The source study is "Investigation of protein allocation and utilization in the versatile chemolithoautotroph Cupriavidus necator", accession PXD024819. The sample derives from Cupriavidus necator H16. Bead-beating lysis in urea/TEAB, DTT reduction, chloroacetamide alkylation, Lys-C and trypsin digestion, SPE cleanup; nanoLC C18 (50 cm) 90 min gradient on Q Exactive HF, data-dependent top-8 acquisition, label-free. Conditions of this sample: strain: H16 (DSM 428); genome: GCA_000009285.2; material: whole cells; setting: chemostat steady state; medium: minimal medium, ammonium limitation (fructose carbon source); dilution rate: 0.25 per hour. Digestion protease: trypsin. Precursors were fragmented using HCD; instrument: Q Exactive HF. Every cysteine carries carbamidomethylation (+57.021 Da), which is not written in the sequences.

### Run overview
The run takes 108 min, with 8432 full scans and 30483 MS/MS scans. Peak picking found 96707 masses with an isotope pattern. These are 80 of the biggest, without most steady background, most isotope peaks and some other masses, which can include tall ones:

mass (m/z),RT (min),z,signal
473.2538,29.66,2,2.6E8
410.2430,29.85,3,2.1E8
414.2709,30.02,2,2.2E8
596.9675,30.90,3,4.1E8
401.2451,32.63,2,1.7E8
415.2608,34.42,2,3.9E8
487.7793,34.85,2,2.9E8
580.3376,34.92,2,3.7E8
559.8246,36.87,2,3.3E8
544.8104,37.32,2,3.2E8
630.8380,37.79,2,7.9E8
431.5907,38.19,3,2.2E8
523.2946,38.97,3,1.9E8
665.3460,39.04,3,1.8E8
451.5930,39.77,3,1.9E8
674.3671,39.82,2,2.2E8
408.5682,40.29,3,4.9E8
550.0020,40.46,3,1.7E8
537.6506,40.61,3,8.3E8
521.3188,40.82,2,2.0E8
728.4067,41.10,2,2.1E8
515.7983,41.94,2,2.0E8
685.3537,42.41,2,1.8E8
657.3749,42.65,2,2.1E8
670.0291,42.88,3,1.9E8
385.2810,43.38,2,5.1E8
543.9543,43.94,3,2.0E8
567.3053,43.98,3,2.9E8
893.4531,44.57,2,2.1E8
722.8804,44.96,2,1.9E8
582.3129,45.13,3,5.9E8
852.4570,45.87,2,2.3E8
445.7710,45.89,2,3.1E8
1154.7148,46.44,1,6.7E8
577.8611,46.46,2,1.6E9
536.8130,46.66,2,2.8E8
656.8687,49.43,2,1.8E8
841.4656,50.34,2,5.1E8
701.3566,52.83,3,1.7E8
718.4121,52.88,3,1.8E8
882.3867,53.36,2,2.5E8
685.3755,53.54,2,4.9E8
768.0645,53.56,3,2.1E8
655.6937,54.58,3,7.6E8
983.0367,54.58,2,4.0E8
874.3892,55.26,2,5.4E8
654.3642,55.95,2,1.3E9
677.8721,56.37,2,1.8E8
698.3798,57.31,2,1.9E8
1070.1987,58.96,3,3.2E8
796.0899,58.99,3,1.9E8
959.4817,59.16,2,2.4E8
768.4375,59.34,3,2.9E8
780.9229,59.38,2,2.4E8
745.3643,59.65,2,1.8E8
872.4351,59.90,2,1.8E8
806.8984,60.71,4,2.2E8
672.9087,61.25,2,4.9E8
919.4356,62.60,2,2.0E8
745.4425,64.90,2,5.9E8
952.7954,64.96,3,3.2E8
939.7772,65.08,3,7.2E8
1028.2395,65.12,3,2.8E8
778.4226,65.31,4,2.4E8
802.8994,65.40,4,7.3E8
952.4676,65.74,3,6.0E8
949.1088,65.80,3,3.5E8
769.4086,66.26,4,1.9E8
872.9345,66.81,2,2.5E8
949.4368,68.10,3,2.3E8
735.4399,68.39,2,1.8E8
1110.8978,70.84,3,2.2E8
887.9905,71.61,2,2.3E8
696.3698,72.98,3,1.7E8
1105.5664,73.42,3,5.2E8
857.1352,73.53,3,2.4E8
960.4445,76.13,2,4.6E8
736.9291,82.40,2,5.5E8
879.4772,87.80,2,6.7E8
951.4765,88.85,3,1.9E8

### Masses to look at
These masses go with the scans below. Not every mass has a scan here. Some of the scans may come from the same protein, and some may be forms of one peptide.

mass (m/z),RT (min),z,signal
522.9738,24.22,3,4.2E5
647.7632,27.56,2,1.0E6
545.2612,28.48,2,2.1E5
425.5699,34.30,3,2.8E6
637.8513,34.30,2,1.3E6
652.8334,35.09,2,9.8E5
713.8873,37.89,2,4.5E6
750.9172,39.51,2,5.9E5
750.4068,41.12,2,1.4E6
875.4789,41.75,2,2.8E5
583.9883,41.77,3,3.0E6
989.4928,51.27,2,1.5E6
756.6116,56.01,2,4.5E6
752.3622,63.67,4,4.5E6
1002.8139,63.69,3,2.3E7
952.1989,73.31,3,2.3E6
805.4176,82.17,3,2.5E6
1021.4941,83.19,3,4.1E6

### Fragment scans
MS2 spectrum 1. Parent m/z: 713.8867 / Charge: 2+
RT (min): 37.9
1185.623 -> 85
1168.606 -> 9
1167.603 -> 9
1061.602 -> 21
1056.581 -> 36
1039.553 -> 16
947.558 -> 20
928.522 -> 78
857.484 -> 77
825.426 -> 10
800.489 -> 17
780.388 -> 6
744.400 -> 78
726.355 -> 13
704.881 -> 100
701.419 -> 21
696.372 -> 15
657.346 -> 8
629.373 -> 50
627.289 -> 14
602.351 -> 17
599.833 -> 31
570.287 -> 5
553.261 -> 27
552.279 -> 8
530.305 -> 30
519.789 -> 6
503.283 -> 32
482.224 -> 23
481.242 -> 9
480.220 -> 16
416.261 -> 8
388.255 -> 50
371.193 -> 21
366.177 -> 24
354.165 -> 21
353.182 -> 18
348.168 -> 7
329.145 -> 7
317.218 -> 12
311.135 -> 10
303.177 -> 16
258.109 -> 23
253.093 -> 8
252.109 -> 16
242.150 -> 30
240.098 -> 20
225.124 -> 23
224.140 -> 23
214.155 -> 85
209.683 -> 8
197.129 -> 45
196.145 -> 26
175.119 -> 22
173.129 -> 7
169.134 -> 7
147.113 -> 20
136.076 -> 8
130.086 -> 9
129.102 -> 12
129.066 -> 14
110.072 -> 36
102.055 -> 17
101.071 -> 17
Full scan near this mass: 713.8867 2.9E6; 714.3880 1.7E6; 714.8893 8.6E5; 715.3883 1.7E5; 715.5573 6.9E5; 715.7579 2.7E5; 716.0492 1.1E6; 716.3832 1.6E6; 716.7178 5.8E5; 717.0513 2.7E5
First choice: QIEQALDVNIQR
Assignment confidence: 99%
Fragment annotation:
704.88,prec-H2O²⁺
1185.62,y(10)
214.16,a(2)
744.40,y(6)
928.52,y(8)
857.48,y(7)
629.37,y(5)
1056.58,y(9)
242.15,b(2)
530.31,y(4)
553.26,b(5)-NH3
258.11,int EQ
225.12,b(2)-NH3
224.14,b(2)-H2O
482.22,b(4)-NH3
175.12,y(1)
354.17,b(3)-NH3
371.19,b(3)
240.10,int EQ-H2O
353.18,b(3)-H2O
102.06,Imm-E
101.07,a(1)
303.18,y(2)
1039.55,y(9)-NH3
311.14,int EQA-H2O
481.24,b(4)-H2O
1168.61,y(10)-NH3
1167.60,y(10)-H2O
552.28,b(5)-H2O
416.26,y(3)
329.15,int EQA
519.79,y(9)-H2O²⁺
780.39,b(7)-H2O
570.29,b(5)

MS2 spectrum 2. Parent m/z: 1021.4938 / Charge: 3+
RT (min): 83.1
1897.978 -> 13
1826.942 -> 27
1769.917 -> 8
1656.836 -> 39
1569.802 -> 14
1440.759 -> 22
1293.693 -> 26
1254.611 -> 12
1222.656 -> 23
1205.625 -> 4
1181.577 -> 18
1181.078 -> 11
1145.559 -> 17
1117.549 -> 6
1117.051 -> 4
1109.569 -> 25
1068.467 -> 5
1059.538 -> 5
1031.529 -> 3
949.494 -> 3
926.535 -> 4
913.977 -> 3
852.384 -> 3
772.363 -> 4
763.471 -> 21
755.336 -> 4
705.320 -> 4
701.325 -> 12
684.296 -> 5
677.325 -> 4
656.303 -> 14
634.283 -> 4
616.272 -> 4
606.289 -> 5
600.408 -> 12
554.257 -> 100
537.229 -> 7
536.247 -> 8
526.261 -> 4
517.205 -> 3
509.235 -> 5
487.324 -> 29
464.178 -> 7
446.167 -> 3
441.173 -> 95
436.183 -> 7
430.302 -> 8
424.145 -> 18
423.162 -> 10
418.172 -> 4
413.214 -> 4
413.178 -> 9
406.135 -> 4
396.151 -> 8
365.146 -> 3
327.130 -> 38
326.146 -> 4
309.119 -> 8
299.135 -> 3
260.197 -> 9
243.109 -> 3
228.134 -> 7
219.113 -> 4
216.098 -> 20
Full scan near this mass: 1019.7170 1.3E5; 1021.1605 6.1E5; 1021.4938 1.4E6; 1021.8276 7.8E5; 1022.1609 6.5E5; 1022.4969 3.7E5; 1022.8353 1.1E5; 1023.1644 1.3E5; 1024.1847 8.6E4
First choice: unidentified

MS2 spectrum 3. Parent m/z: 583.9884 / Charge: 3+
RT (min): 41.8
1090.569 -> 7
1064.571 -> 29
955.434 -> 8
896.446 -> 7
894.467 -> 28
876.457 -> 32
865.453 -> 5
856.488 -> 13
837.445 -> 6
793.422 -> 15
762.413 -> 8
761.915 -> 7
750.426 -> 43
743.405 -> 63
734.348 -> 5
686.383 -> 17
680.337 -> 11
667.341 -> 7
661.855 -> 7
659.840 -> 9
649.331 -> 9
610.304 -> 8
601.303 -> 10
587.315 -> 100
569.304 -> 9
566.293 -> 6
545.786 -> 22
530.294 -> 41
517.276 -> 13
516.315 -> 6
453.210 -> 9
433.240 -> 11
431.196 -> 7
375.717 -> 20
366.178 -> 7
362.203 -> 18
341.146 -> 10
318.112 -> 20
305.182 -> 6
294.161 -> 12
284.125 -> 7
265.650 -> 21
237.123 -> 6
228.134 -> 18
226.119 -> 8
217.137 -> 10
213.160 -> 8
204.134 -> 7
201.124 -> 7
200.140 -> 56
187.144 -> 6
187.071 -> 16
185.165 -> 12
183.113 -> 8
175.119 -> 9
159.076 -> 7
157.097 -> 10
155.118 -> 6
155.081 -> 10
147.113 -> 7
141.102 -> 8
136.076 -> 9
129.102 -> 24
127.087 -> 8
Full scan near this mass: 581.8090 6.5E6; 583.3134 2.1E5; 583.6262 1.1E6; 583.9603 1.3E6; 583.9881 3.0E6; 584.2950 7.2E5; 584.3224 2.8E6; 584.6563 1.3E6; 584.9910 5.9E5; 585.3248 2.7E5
First choice: NILSHDLTLGVGPAGTGK
Assignment confidence: 99%
Fragment annotation:
587.32,y(7)
743.41,y(9)
200.14,a(2)
530.29,y(6)
876.46,b(8)-H2O
1064.57,b(10)
894.47,b(8)
129.10,y(1)-H2O
265.65,y(6)²⁺
362.20,y(4)
228.13,b(2)
686.38,y(8)
793.42,b(7)
856.49,y(10)
294.16,y(7)²⁺
433.24,y(5)
680.34,b(6)
157.10,int GV
155.08,int GP
569.30,y(7)-H2O
453.21,int LSHD
183.11,int LS-H2O
762.41,y(16)²⁺ 13C
127.09,int GP-CO
226.12,int GPA
204.13,y(2)
159.08,int GT
761.92,y(16)²⁺
147.11,y(1)
201.12,int LS
661.86,y(14)²⁺
366.18,int HDL
305.18,y(3)
Probably mixed in: GEMIVEGPADPHDILR (3+), giving y(1) 175.12, b(2) 187.07, b(3) 318.11, b(4) 431.20, y(4) 516.32, y(6) 750.43, y(7) 865.45, y(10) 1090.57

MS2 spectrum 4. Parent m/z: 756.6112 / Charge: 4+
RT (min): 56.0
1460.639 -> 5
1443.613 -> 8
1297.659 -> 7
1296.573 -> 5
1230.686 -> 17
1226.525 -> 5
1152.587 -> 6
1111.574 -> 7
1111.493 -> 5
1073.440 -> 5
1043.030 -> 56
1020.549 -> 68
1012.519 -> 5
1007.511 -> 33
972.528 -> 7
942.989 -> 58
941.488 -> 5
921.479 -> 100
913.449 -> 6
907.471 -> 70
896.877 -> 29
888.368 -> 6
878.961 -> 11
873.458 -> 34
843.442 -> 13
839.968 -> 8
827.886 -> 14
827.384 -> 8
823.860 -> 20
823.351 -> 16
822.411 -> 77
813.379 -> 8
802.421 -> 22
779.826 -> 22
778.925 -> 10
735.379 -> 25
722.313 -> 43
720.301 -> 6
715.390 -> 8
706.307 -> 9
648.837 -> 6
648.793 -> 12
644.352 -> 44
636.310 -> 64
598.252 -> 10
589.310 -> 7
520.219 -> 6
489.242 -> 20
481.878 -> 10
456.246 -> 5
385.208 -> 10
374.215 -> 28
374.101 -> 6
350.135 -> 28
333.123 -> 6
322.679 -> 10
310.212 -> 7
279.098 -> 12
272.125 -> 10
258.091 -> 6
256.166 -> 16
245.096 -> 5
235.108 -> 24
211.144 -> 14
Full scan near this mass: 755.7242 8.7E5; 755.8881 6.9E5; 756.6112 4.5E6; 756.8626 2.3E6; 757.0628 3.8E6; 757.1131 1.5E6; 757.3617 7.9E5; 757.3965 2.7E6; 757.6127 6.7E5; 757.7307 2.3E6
First choice: AYDPCLSCATHALGQM[Oxidation]PLVVSVFDAAGR isolated at M+1
Assignment confidence: 90%
Fragment annotation:
921.48,y(9)
822.41,y(8)
1020.55,y(10)
636.31,y(6)
896.88,b(16)²⁺
374.22,y(4)
350.14,b(3)
735.38,y(7)
235.11,b(2)
489.24,y(5)
1230.69,y(12)
211.14,int PL
279.10,int YD
310.21,int PLV
888.37,b(16)-NH3²⁺
258.09,int PC
720.30,b(6)
333.12,int CAT
245.10,int M[Oxidation]P
1460.64,b(13)

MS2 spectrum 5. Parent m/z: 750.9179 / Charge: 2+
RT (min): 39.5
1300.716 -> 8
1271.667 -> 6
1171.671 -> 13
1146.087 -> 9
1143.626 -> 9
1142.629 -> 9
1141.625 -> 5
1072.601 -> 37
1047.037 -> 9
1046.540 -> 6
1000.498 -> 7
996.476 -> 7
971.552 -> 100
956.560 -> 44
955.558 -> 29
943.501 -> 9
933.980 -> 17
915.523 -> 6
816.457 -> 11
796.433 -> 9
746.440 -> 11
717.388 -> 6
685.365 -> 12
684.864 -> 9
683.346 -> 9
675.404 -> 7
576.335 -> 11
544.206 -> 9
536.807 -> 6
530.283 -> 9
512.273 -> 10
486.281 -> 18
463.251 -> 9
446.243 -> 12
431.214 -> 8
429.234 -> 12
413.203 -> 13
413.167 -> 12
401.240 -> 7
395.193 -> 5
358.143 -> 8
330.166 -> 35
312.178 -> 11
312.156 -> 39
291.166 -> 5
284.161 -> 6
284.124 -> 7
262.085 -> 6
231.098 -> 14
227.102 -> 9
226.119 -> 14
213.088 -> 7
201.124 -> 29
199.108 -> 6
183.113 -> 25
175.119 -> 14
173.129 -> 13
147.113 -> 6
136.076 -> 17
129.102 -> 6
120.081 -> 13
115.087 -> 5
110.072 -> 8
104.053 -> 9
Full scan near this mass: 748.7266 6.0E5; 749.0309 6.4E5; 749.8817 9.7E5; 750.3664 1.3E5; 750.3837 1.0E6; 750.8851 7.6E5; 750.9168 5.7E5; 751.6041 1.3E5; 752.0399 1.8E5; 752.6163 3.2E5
First choice: VTEVTPQAVLTASGK
Assignment confidence: 99%
Fragment annotation:
971.55,y(10)
312.16,b(3)-H2O
1072.60,y(11)
330.17,b(3)
201.12,b(2)
183.11,b(2)-H2O
486.28,y(10)²⁺
226.12,int PQ
231.10,int TE
173.13,a(2)
1171.67,y(12)
429.23,b(4)
746.44,y(8)
576.34,y(6)
512.27,b(5)-H2O
463.25,y(5)
530.28,b(5)
431.21,int TEVT
1300.72,y(13)
675.40,y(7)
213.09,int TE-H2O
401.24,a(4)
129.10,y(1)-H2O
199.11,int TP
536.81,y(11)²⁺
147.11,y(1)
291.17,y(3)

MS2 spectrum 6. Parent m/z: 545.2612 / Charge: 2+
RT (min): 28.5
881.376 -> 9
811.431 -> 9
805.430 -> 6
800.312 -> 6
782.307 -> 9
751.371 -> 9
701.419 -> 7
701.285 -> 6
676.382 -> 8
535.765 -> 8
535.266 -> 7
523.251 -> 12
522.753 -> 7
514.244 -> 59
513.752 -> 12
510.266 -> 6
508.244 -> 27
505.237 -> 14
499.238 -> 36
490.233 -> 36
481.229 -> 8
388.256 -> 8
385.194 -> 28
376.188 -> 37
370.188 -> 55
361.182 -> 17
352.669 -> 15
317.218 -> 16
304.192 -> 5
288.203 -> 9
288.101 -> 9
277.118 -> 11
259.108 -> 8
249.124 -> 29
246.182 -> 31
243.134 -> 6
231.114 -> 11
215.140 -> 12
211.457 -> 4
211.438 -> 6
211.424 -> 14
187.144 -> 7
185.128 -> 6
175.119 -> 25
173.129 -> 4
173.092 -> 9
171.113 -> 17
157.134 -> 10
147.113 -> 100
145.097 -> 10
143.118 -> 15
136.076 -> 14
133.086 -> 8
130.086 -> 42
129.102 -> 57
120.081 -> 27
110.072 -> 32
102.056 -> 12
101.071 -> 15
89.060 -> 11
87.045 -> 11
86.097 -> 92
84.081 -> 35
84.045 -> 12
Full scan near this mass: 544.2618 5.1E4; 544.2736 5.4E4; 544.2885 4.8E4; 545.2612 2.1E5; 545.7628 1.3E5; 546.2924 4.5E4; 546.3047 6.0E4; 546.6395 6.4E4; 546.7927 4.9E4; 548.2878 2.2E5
First choice: no peptide assigned

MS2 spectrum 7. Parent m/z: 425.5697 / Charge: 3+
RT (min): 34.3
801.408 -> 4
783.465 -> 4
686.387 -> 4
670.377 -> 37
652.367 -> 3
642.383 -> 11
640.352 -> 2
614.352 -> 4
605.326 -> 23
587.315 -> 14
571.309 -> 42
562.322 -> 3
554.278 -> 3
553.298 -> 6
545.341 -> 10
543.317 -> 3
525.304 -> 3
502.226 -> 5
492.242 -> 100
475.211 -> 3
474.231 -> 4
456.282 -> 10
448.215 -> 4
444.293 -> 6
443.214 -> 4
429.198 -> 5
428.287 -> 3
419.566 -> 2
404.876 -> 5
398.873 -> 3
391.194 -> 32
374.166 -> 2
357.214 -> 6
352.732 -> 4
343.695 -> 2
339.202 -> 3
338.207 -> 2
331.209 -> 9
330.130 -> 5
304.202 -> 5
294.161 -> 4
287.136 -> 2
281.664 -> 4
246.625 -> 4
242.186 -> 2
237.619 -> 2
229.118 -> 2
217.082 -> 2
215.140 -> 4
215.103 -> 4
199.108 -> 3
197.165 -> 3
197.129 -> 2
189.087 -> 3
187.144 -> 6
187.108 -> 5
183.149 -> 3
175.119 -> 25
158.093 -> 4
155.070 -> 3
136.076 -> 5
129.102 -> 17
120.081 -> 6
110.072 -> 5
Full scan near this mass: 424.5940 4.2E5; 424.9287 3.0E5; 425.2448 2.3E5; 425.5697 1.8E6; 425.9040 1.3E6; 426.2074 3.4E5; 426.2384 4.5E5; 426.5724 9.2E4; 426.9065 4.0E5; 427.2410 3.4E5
First choice: KLDVDVLTSER
Assignment confidence: 99%
Fragment annotation:
492.24,y(4)
571.31,b(5)
670.38,b(6)
391.19,y(3)
175.12,y(1)
605.33,y(5)
587.32,y(5)-H2O
642.38,a(6)
456.28,b(4)
187.14,int LT-CO
357.21,b(3)
553.30,b(5)-H2O
429.20,int DVDV
187.11,int DV-CO
330.13,int DVD
246.63,y(4)²⁺
801.41,y(7)-H2O
443.21,int LDVD
215.14,int LT
294.16,y(5)-H2O²⁺
686.39,y(6)-H2O
783.47,b(7)
215.10,int DV
158.09,y(1)-NH3
474.23,y(4)-H2O
428.29,a(4)
543.32,a(5)
554.28,b(5)-NH3
652.37,b(6)-H2O
339.20,b(3)-H2O
189.09,int TS
475.21,y(4)-NH3
229.12,int LD
374.17,y(3)-NH3
343.70,y(6)-H2O²⁺
287.14,y(2)-NH3
419.57,prec-H2O³⁺
197.13,int LT-H2O
237.62,y(4)-H2O²⁺
217.08,int SE
242.19,b(2)
Probably mixed in: IKDTGVITLGVR (3+), giving y(3) 331.21, y(4) 444.29, y(5) 545.34, b(6) 614.35

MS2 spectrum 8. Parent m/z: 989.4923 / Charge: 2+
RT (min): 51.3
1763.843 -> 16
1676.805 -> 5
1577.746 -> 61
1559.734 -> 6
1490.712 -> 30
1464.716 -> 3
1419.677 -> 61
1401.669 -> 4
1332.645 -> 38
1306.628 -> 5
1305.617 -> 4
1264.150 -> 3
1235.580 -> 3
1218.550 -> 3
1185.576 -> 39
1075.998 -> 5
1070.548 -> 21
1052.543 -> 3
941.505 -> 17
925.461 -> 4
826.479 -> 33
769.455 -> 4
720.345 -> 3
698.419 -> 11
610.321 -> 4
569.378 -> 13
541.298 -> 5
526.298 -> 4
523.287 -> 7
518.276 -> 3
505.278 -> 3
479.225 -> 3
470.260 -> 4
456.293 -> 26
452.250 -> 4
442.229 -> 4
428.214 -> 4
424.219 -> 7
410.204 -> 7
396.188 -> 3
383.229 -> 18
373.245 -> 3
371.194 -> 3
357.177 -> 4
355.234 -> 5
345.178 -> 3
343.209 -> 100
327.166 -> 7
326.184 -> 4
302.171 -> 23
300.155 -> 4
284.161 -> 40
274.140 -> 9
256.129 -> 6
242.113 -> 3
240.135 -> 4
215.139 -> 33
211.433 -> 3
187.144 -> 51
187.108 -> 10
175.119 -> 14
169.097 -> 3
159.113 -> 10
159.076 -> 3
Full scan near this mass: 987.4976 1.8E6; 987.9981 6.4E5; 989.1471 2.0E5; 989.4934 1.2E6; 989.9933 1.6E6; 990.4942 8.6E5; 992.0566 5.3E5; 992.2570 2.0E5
First choice: TISVSASFDEDGAELLPAR
Assignment confidence: 99%
Fragment annotation:
343.21,y(3)
1577.75,y(15)
1419.68,y(13)
187.14,a(2)
284.16,b(3)-H2O
1185.58,y(11)
1332.65,y(12)
826.48,y(8)
215.14,b(2)
1490.71,y(14)
456.29,y(4)
302.17,b(3)
1070.55,y(10)
383.23,b(4)-H2O
941.51,y(9)
1763.84,y(17)
175.12,y(1)
569.38,y(5)
698.42,y(6)
187.11,int SV
159.11,int SV-CO
274.14,int SVS
256.13,int SVS-H2O
1559.73,y(15)-H2O
1676.81,y(16)
541.30,b(6)-H2O
769.46,y(7)
470.26,b(5)-H2O
1401.67,y(13)-H2O
326.18,y(3)-NH3
371.19,int GAEL
1052.54,y(10)-H2O
345.18,int SVSA
169.10,int PA
159.08,int SA

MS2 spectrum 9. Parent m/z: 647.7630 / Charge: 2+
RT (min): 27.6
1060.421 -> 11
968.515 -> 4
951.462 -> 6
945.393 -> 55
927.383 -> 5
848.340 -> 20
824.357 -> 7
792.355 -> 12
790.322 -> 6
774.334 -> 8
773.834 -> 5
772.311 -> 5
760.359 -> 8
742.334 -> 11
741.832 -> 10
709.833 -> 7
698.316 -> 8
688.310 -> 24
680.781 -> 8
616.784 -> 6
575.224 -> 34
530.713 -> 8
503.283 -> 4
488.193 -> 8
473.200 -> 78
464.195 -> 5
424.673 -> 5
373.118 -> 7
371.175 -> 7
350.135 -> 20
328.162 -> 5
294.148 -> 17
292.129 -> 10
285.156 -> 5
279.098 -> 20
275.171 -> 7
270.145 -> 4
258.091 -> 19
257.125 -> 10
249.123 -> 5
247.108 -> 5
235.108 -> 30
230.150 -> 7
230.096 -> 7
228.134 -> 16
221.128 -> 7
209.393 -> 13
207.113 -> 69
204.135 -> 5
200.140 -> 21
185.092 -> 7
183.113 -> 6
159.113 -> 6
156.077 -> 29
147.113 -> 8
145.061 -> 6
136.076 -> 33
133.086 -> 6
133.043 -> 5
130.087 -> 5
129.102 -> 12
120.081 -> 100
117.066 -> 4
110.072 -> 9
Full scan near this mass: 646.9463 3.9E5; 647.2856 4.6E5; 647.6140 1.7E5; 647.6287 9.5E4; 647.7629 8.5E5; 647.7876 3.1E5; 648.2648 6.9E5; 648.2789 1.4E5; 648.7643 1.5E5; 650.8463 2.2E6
First choice: AYDPCLSCATH
Assignment confidence: 99%
Fragment annotation:
473.20,y(8)²⁺
207.11,a(2)
945.39,y(8)
575.22,y(5)
136.08,Imm-Y
235.11,b(2)
156.08,y(1)
688.31,y(6)
279.10,int YD
350.14,b(3)
848.34,y(7)
258.09,int PC
1060.42,y(9)
257.13,y(2)
110.07,Imm-H
488.19,y(4)
530.71,y(9)²⁺
371.18,int PCL
230.10,int PC-CO
373.12,int DPC
464.20,y(8)-H2O²⁺
328.16,y(3)
424.67,y(7)²⁺
133.04,Imm-C(cam)
927.38,y(8)-H2O

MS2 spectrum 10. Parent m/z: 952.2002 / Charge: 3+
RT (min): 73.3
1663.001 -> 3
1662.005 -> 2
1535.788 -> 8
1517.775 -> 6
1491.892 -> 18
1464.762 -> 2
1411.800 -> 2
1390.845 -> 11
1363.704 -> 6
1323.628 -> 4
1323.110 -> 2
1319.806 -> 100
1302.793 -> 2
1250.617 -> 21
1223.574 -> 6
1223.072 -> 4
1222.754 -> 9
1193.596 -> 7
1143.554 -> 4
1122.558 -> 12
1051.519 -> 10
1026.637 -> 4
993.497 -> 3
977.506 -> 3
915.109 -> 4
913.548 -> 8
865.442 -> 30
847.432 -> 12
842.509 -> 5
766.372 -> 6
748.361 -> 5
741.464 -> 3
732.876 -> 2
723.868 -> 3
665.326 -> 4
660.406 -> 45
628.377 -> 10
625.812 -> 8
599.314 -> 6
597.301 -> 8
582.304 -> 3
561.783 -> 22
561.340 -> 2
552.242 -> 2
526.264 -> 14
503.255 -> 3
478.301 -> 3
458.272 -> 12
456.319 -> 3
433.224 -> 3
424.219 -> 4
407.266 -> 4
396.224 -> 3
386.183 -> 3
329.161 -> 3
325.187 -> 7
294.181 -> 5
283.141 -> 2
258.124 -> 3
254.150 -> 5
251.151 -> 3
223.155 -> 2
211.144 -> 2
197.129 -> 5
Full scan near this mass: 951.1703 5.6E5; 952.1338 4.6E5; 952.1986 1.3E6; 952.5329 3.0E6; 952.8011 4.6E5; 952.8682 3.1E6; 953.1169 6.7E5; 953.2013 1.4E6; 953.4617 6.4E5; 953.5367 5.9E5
First choice: HIDADLTVWAAGITAPPVLATLGLPVSR
Assignment confidence: 99%
Fragment annotation:
1319.81,y(13)
660.41,y(13)²⁺
865.44,b(8)
561.78,b(10)²⁺
1250.62,b(12)
1491.89,y(15)
526.26,b(9)²⁺
458.27,y(4)
1122.56,b(10)
847.43,b(8)-H2O
1390.85,y(14)
1051.52,b(9)
628.38,y(6)
1222.75,y(12)
625.81,b(12)²⁺
597.30,b(11)²⁺
1535.79,b(15)
913.55,y(9)
1193.60,b(11)
1363.70,b(13)
766.37,b(7)
1517.78,b(15)-H2O
294.18,int PPV
197.13,int PV
748.36,b(7)-H2O
842.51,y(8)
665.33,b(6)
424.22,b(8)-H2O²⁺
1026.64,y(10)
407.27,int PPVL
741.46,y(7)
329.16,int WAA
478.30,int PPVLA
251.15,b(2)
433.22,b(8)²⁺
386.18,int WAAG
258.12,int WA
1663.00,y(17) 13C
723.87,b(14)-H2O²⁺
552.24,b(5)
732.88,b(14)²⁺
223.16,a(2)
1662.01,y(17)
211.14,int LP
1464.76,b(14)

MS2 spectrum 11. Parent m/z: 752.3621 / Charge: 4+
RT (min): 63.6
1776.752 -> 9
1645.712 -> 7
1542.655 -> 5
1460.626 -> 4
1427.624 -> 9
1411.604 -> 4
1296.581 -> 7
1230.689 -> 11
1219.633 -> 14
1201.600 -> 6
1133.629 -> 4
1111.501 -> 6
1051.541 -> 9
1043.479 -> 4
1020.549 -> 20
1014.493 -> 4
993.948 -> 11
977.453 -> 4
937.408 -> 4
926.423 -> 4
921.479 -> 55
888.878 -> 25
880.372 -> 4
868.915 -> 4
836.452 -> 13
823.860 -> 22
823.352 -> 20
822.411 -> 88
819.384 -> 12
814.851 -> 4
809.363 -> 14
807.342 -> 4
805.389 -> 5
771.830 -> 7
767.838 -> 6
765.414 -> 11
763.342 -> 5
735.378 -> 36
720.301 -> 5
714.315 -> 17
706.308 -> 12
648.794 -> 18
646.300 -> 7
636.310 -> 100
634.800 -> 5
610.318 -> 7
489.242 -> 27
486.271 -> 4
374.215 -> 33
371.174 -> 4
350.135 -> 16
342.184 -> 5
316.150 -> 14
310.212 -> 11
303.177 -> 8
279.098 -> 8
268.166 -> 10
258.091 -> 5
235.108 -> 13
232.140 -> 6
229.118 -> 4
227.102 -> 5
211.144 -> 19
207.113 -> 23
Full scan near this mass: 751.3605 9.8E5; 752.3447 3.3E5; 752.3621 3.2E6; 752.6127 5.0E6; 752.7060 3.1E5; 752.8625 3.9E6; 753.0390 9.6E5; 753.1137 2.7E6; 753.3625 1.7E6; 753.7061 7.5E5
First choice: AYDPCLSCATHALGQMPLVVSVFDAAGR
Assignment confidence: 99%
Fragment annotation:
636.31,y(6)
822.41,y(8)
921.48,y(9)
735.38,y(7)
374.22,y(4)
489.24,y(5)
888.88,b(16)²⁺
207.11,a(2)
823.86,b(15)²⁺ 13C
1020.55,y(10)
823.35,b(15)²⁺
211.14,int PL
350.14,b(3)
235.11,b(2)
310.21,int PLV
1230.69,y(12)
993.95,b(18)²⁺
1776.75,b(16)
279.10,int YD
303.18,y(3)
1645.71,b(15)
232.14,y(2)
342.18,int MPL
258.09,int PC
805.39,y(8)-NH3
720.30,b(6)
937.41,b(17)²⁺
880.37,b(16)-NH3²⁺
1460.63,b(13)
1043.48,b(19)²⁺
1133.63,y(11)
814.85,b(15)-NH3²⁺
371.17,int PCL

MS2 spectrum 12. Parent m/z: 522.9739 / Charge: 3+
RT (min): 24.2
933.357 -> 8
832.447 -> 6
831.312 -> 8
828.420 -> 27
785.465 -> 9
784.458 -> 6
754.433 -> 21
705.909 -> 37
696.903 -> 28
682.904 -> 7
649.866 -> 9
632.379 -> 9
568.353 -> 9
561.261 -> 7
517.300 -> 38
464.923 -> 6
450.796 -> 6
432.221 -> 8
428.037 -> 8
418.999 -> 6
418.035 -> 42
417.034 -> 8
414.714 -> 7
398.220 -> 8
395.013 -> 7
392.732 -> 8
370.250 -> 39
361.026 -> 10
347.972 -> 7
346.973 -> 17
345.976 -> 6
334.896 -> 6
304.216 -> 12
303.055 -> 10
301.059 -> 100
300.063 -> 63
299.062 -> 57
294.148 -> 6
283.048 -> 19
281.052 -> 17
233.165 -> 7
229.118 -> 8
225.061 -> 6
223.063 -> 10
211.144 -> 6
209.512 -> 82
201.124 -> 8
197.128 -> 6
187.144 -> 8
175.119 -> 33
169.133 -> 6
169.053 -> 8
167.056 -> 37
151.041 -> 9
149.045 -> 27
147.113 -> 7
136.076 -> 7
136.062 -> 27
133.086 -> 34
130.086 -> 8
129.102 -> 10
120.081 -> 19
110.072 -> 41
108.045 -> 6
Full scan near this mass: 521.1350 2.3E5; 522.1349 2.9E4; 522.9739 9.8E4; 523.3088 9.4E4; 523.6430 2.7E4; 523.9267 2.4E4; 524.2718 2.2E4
First choice: RIVLTRPAVEAGER
Assignment confidence: 90%
Fragment annotation:
370.25,b(6)²⁺
517.30,prec-NH3³⁺
705.91,y(13)²⁺
175.12,y(1)
696.90,b(13)²⁺
828.42,y(8)
632.38,b(12)²⁺
568.35,b(10)²⁺
432.22,y(4)
233.17,b(4)-NH3²⁺
414.71,y(8)²⁺
561.26,y(5)

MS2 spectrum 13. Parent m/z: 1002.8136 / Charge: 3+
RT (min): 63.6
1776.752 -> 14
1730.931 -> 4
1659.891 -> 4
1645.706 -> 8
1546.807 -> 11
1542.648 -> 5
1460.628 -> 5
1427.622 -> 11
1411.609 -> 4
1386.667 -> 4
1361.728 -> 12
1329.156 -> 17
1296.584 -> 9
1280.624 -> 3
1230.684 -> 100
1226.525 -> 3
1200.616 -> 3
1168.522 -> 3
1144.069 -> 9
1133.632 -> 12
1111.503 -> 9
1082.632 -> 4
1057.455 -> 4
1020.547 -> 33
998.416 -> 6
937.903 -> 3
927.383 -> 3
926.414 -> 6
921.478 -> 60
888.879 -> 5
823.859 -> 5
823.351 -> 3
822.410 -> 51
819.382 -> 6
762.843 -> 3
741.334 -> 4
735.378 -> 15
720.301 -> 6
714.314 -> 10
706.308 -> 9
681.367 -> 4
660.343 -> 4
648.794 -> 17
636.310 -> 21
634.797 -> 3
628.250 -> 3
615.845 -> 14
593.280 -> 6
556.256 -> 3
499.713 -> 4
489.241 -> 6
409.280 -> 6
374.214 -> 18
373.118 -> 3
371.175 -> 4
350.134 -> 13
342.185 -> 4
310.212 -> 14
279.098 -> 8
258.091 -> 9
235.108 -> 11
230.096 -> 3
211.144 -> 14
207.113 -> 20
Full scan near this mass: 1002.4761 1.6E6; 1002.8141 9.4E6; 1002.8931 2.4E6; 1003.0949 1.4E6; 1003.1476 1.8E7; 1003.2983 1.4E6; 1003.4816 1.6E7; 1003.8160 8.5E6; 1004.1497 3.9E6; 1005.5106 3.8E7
Same neutral mass as scan 11, in a different charge state and at about the same time. Shared peaks include that scan's y(5), y(6), y(7), y(8), y(9), y(10), y(11) and y(12).
First choice: AYDPCLSCATHALGQMPLVVSVFDAAGR
Assignment confidence: 99%
Fragment annotation:
1230.68,y(12)
921.48,y(9)
822.41,y(8)
1020.55,y(10)
636.31,y(6)
207.11,a(2)
374.21,y(4)
1329.16,y(25)²⁺
735.38,y(7)
1776.75,b(16)
211.14,int PL
310.21,int PLV
615.85,y(12)²⁺
350.13,b(3)
1361.73,y(13)
1133.63,y(11)
1546.81,y(15)
235.11,b(2)
258.09,int PC
1144.07,y(22)²⁺
1645.71,b(15)
279.10,int YD
489.24,y(5)
409.28,int PLVV
720.30,b(6)
888.88,b(16)²⁺
823.86,b(15)²⁺ 13C
1460.63,b(13)
1386.67,y(26)²⁺
1659.89,y(16)
371.18,int PCL
342.19,int MPL
1730.93,y(17)
681.37,y(13)²⁺
1280.62,y(24)²⁺
230.10,int PC-CO
373.12,int DPC
1200.62,y(23)²⁺
823.35,b(15)²⁺

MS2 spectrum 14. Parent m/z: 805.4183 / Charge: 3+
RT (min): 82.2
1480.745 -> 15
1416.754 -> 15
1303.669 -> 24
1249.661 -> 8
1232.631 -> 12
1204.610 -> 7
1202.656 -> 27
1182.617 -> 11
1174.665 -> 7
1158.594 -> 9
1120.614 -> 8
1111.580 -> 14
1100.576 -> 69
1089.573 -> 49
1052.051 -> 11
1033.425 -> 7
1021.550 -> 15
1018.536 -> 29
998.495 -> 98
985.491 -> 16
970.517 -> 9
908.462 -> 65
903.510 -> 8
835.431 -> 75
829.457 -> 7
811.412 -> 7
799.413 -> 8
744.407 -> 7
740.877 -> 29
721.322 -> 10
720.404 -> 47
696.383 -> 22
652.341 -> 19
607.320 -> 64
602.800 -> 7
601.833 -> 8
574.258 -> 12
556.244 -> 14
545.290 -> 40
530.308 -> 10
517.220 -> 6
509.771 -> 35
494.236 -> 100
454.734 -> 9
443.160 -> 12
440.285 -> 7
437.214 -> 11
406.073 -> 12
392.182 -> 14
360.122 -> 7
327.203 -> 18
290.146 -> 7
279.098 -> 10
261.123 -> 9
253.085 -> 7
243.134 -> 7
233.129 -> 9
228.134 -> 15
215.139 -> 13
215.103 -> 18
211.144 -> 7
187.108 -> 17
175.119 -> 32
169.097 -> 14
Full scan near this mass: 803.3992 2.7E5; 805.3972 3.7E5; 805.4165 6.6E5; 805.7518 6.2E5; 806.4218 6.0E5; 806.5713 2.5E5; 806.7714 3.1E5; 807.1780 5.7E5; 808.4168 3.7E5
First choice: VDPYLRPLYDALYDLLGFDR
Assignment confidence: 99%
Fragment annotation:
494.24,y(4)
998.50,y(8)
835.43,y(7)
1100.58,y(18)²⁺
607.32,y(5)
720.40,y(6)
175.12,y(1)
1303.67,b(11)
652.34,b(11)²⁺
215.10,b(2)
187.11,a(2)
1416.75,b(12)
392.18,int LYD
1111.58,y(9)
1232.63,b(10)
437.21,y(3)
1182.62,y(10)
1052.05,y(17)²⁺
530.31,int PYLR
279.10,int YD
970.52,y(16)²⁺
233.13,int PY-CO
261.12,int PY
799.41,prec-H2O³⁺
290.15,y(2)
744.41,b(6)
211.14,int PL

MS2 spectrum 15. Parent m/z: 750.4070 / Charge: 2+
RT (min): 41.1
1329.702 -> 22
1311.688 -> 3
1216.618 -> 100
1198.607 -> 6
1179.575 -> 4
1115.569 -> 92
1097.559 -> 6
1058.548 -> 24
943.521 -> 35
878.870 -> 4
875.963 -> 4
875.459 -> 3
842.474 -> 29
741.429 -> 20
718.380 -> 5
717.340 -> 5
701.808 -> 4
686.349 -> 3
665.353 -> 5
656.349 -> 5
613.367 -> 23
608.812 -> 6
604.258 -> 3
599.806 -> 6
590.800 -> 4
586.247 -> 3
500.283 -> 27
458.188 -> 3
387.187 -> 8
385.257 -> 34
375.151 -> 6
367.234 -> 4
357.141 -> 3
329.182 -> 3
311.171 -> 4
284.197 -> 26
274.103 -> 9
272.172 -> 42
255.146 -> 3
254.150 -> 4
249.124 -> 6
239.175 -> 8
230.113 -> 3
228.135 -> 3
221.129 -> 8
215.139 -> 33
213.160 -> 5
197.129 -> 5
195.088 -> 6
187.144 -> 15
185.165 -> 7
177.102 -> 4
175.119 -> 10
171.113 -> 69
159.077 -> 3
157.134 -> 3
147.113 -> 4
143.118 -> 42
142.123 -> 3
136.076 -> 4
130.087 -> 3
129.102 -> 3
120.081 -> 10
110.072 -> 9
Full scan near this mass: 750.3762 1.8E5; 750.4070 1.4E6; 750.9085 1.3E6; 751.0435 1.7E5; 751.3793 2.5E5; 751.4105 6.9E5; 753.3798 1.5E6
First choice: AVITGDTTQIDLPR
Assignment confidence: 99%
Fragment annotation:
1216.62,y(11)
171.11,b(2)
143.12,a(2)
272.17,y(2)
943.52,y(8)
385.26,y(3)
215.14,int IT
842.47,y(7)
500.28,y(4)
284.20,b(3)
1058.55,y(9)
613.37,y(5)
1329.70,y(12)
741.43,y(6)
187.14,int IT-CO
175.12,y(1)
274.10,int TGD
387.19,int ITGD
185.17,int VI-CO
1198.61,y(11)-H2O
608.81,y(11)²⁺
375.15,int TGDT
599.81,y(11)-H2O²⁺
197.13,int IT-H2O
213.16,int VI
656.35,y(12)-H2O²⁺
665.35,y(12)²⁺
367.23,b(4)-H2O
230.11,int TQ
159.08,int TG
255.15,y(2)-NH3
1311.69,y(12)-H2O

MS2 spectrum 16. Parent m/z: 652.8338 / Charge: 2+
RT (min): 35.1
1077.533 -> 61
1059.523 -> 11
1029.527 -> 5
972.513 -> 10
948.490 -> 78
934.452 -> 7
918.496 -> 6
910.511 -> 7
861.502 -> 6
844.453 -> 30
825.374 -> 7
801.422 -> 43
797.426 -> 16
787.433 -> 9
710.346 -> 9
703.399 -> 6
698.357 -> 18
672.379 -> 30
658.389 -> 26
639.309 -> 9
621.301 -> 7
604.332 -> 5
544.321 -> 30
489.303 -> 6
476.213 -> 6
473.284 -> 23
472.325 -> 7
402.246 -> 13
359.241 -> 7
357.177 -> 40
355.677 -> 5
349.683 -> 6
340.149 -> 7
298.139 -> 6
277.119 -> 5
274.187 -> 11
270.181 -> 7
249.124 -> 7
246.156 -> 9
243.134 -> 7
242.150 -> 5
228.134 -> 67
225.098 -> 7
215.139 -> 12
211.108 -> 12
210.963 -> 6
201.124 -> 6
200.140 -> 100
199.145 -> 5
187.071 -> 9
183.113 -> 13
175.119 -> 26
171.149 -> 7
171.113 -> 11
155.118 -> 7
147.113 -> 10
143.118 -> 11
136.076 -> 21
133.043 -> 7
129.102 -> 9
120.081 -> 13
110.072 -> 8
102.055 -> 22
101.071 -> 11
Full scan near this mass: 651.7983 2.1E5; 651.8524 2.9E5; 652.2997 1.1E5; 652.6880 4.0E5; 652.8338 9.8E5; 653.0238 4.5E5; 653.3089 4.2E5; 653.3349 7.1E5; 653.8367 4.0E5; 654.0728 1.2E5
First choice: NLEFEQAAQVR
Assignment confidence: 99%
Fragment annotation:
200.14,a(2)
948.49,y(8)
228.13,b(2)
1077.53,y(9)
801.42,y(7)
357.18,b(3)
672.38,y(6)
544.32,y(5)
175.12,y(1)
473.28,y(4)
102.06,Imm-E
402.25,y(3)
120.08,Imm-F
211.11,b(2)-NH3
215.14,int LE-CO
274.19,y(2)
101.07,Imm-Q
1059.52,y(9)-H2O
243.13,int LE
340.15,b(3)-NH3
249.12,int EF-CO
476.21,int FEQA
277.12,int EF
Probably mixed in: LRGQNEVLQNTVDTLQK (3+), giving y(1) 147.11, y(4) 489.30, y(5) 604.33, b(6) 698.36, y(6) 703.40, b(7) 797.43, b(8) 910.51, y(8) 918.50

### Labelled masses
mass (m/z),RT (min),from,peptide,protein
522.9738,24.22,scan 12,RIVLTRPAVEAGER,phoH
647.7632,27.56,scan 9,AYDPCLSCATH,hoxH
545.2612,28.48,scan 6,unassigned,-
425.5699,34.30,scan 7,KLDVDVLTSER,ndh
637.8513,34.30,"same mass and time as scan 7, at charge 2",KLDVDVLTSER,ndh
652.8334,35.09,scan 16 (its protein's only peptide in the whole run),NLEFEQAAQVR,uvrB (rests on one peptide)
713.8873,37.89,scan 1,QIEQALDVNIQR,phoH
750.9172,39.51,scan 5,VTEVTPQAVLTASGK,ndh
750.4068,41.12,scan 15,AVITGDTTQIDLPR,phoH
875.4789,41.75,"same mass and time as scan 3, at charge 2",NILSHDLTLGVGPAGTGK,phoH
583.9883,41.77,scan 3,NILSHDLTLGVGPAGTGK,phoH
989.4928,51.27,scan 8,TISVSASFDEDGAELLPAR,ndh
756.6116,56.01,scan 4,AYDPCLSCATHALGQM[Oxidation]PLVVSVFDAAGR isolated at M+1,hoxH
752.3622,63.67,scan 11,AYDPCLSCATHALGQMPLVVSVFDAAGR,hoxH
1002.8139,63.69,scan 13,AYDPCLSCATHALGQMPLVVSVFDAAGR,hoxH
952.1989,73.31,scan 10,HIDADLTVWAAGITAPPVLATLGLPVSR,ndh
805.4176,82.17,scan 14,VDPYLRPLYDALYDLLGFDR,phoH
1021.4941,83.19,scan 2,unassigned,-

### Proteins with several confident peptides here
- Scans 1, 3, 12, 14 and 15: 5 peptides of PhoH-like protein (phoH, Q0KE94). These scans cover residues 31-42, 133-150, 169-182, 194-213 and 267-280 of its 332 residues.
- Scans 4, 9, 11 and 13: 2 peptides of NAD-reducing hydrogenase HoxS subunit beta (hoxH, P22320). These scans cover residues 454-481 of its 488 residues.
- Scans 5, 7, 8 and 10: 4 peptides of NAD(P)/FAD-dependent oxidoreductase (ndh, Q0K852). These scans cover residues 94-112 and 245-298 of its 441 residues.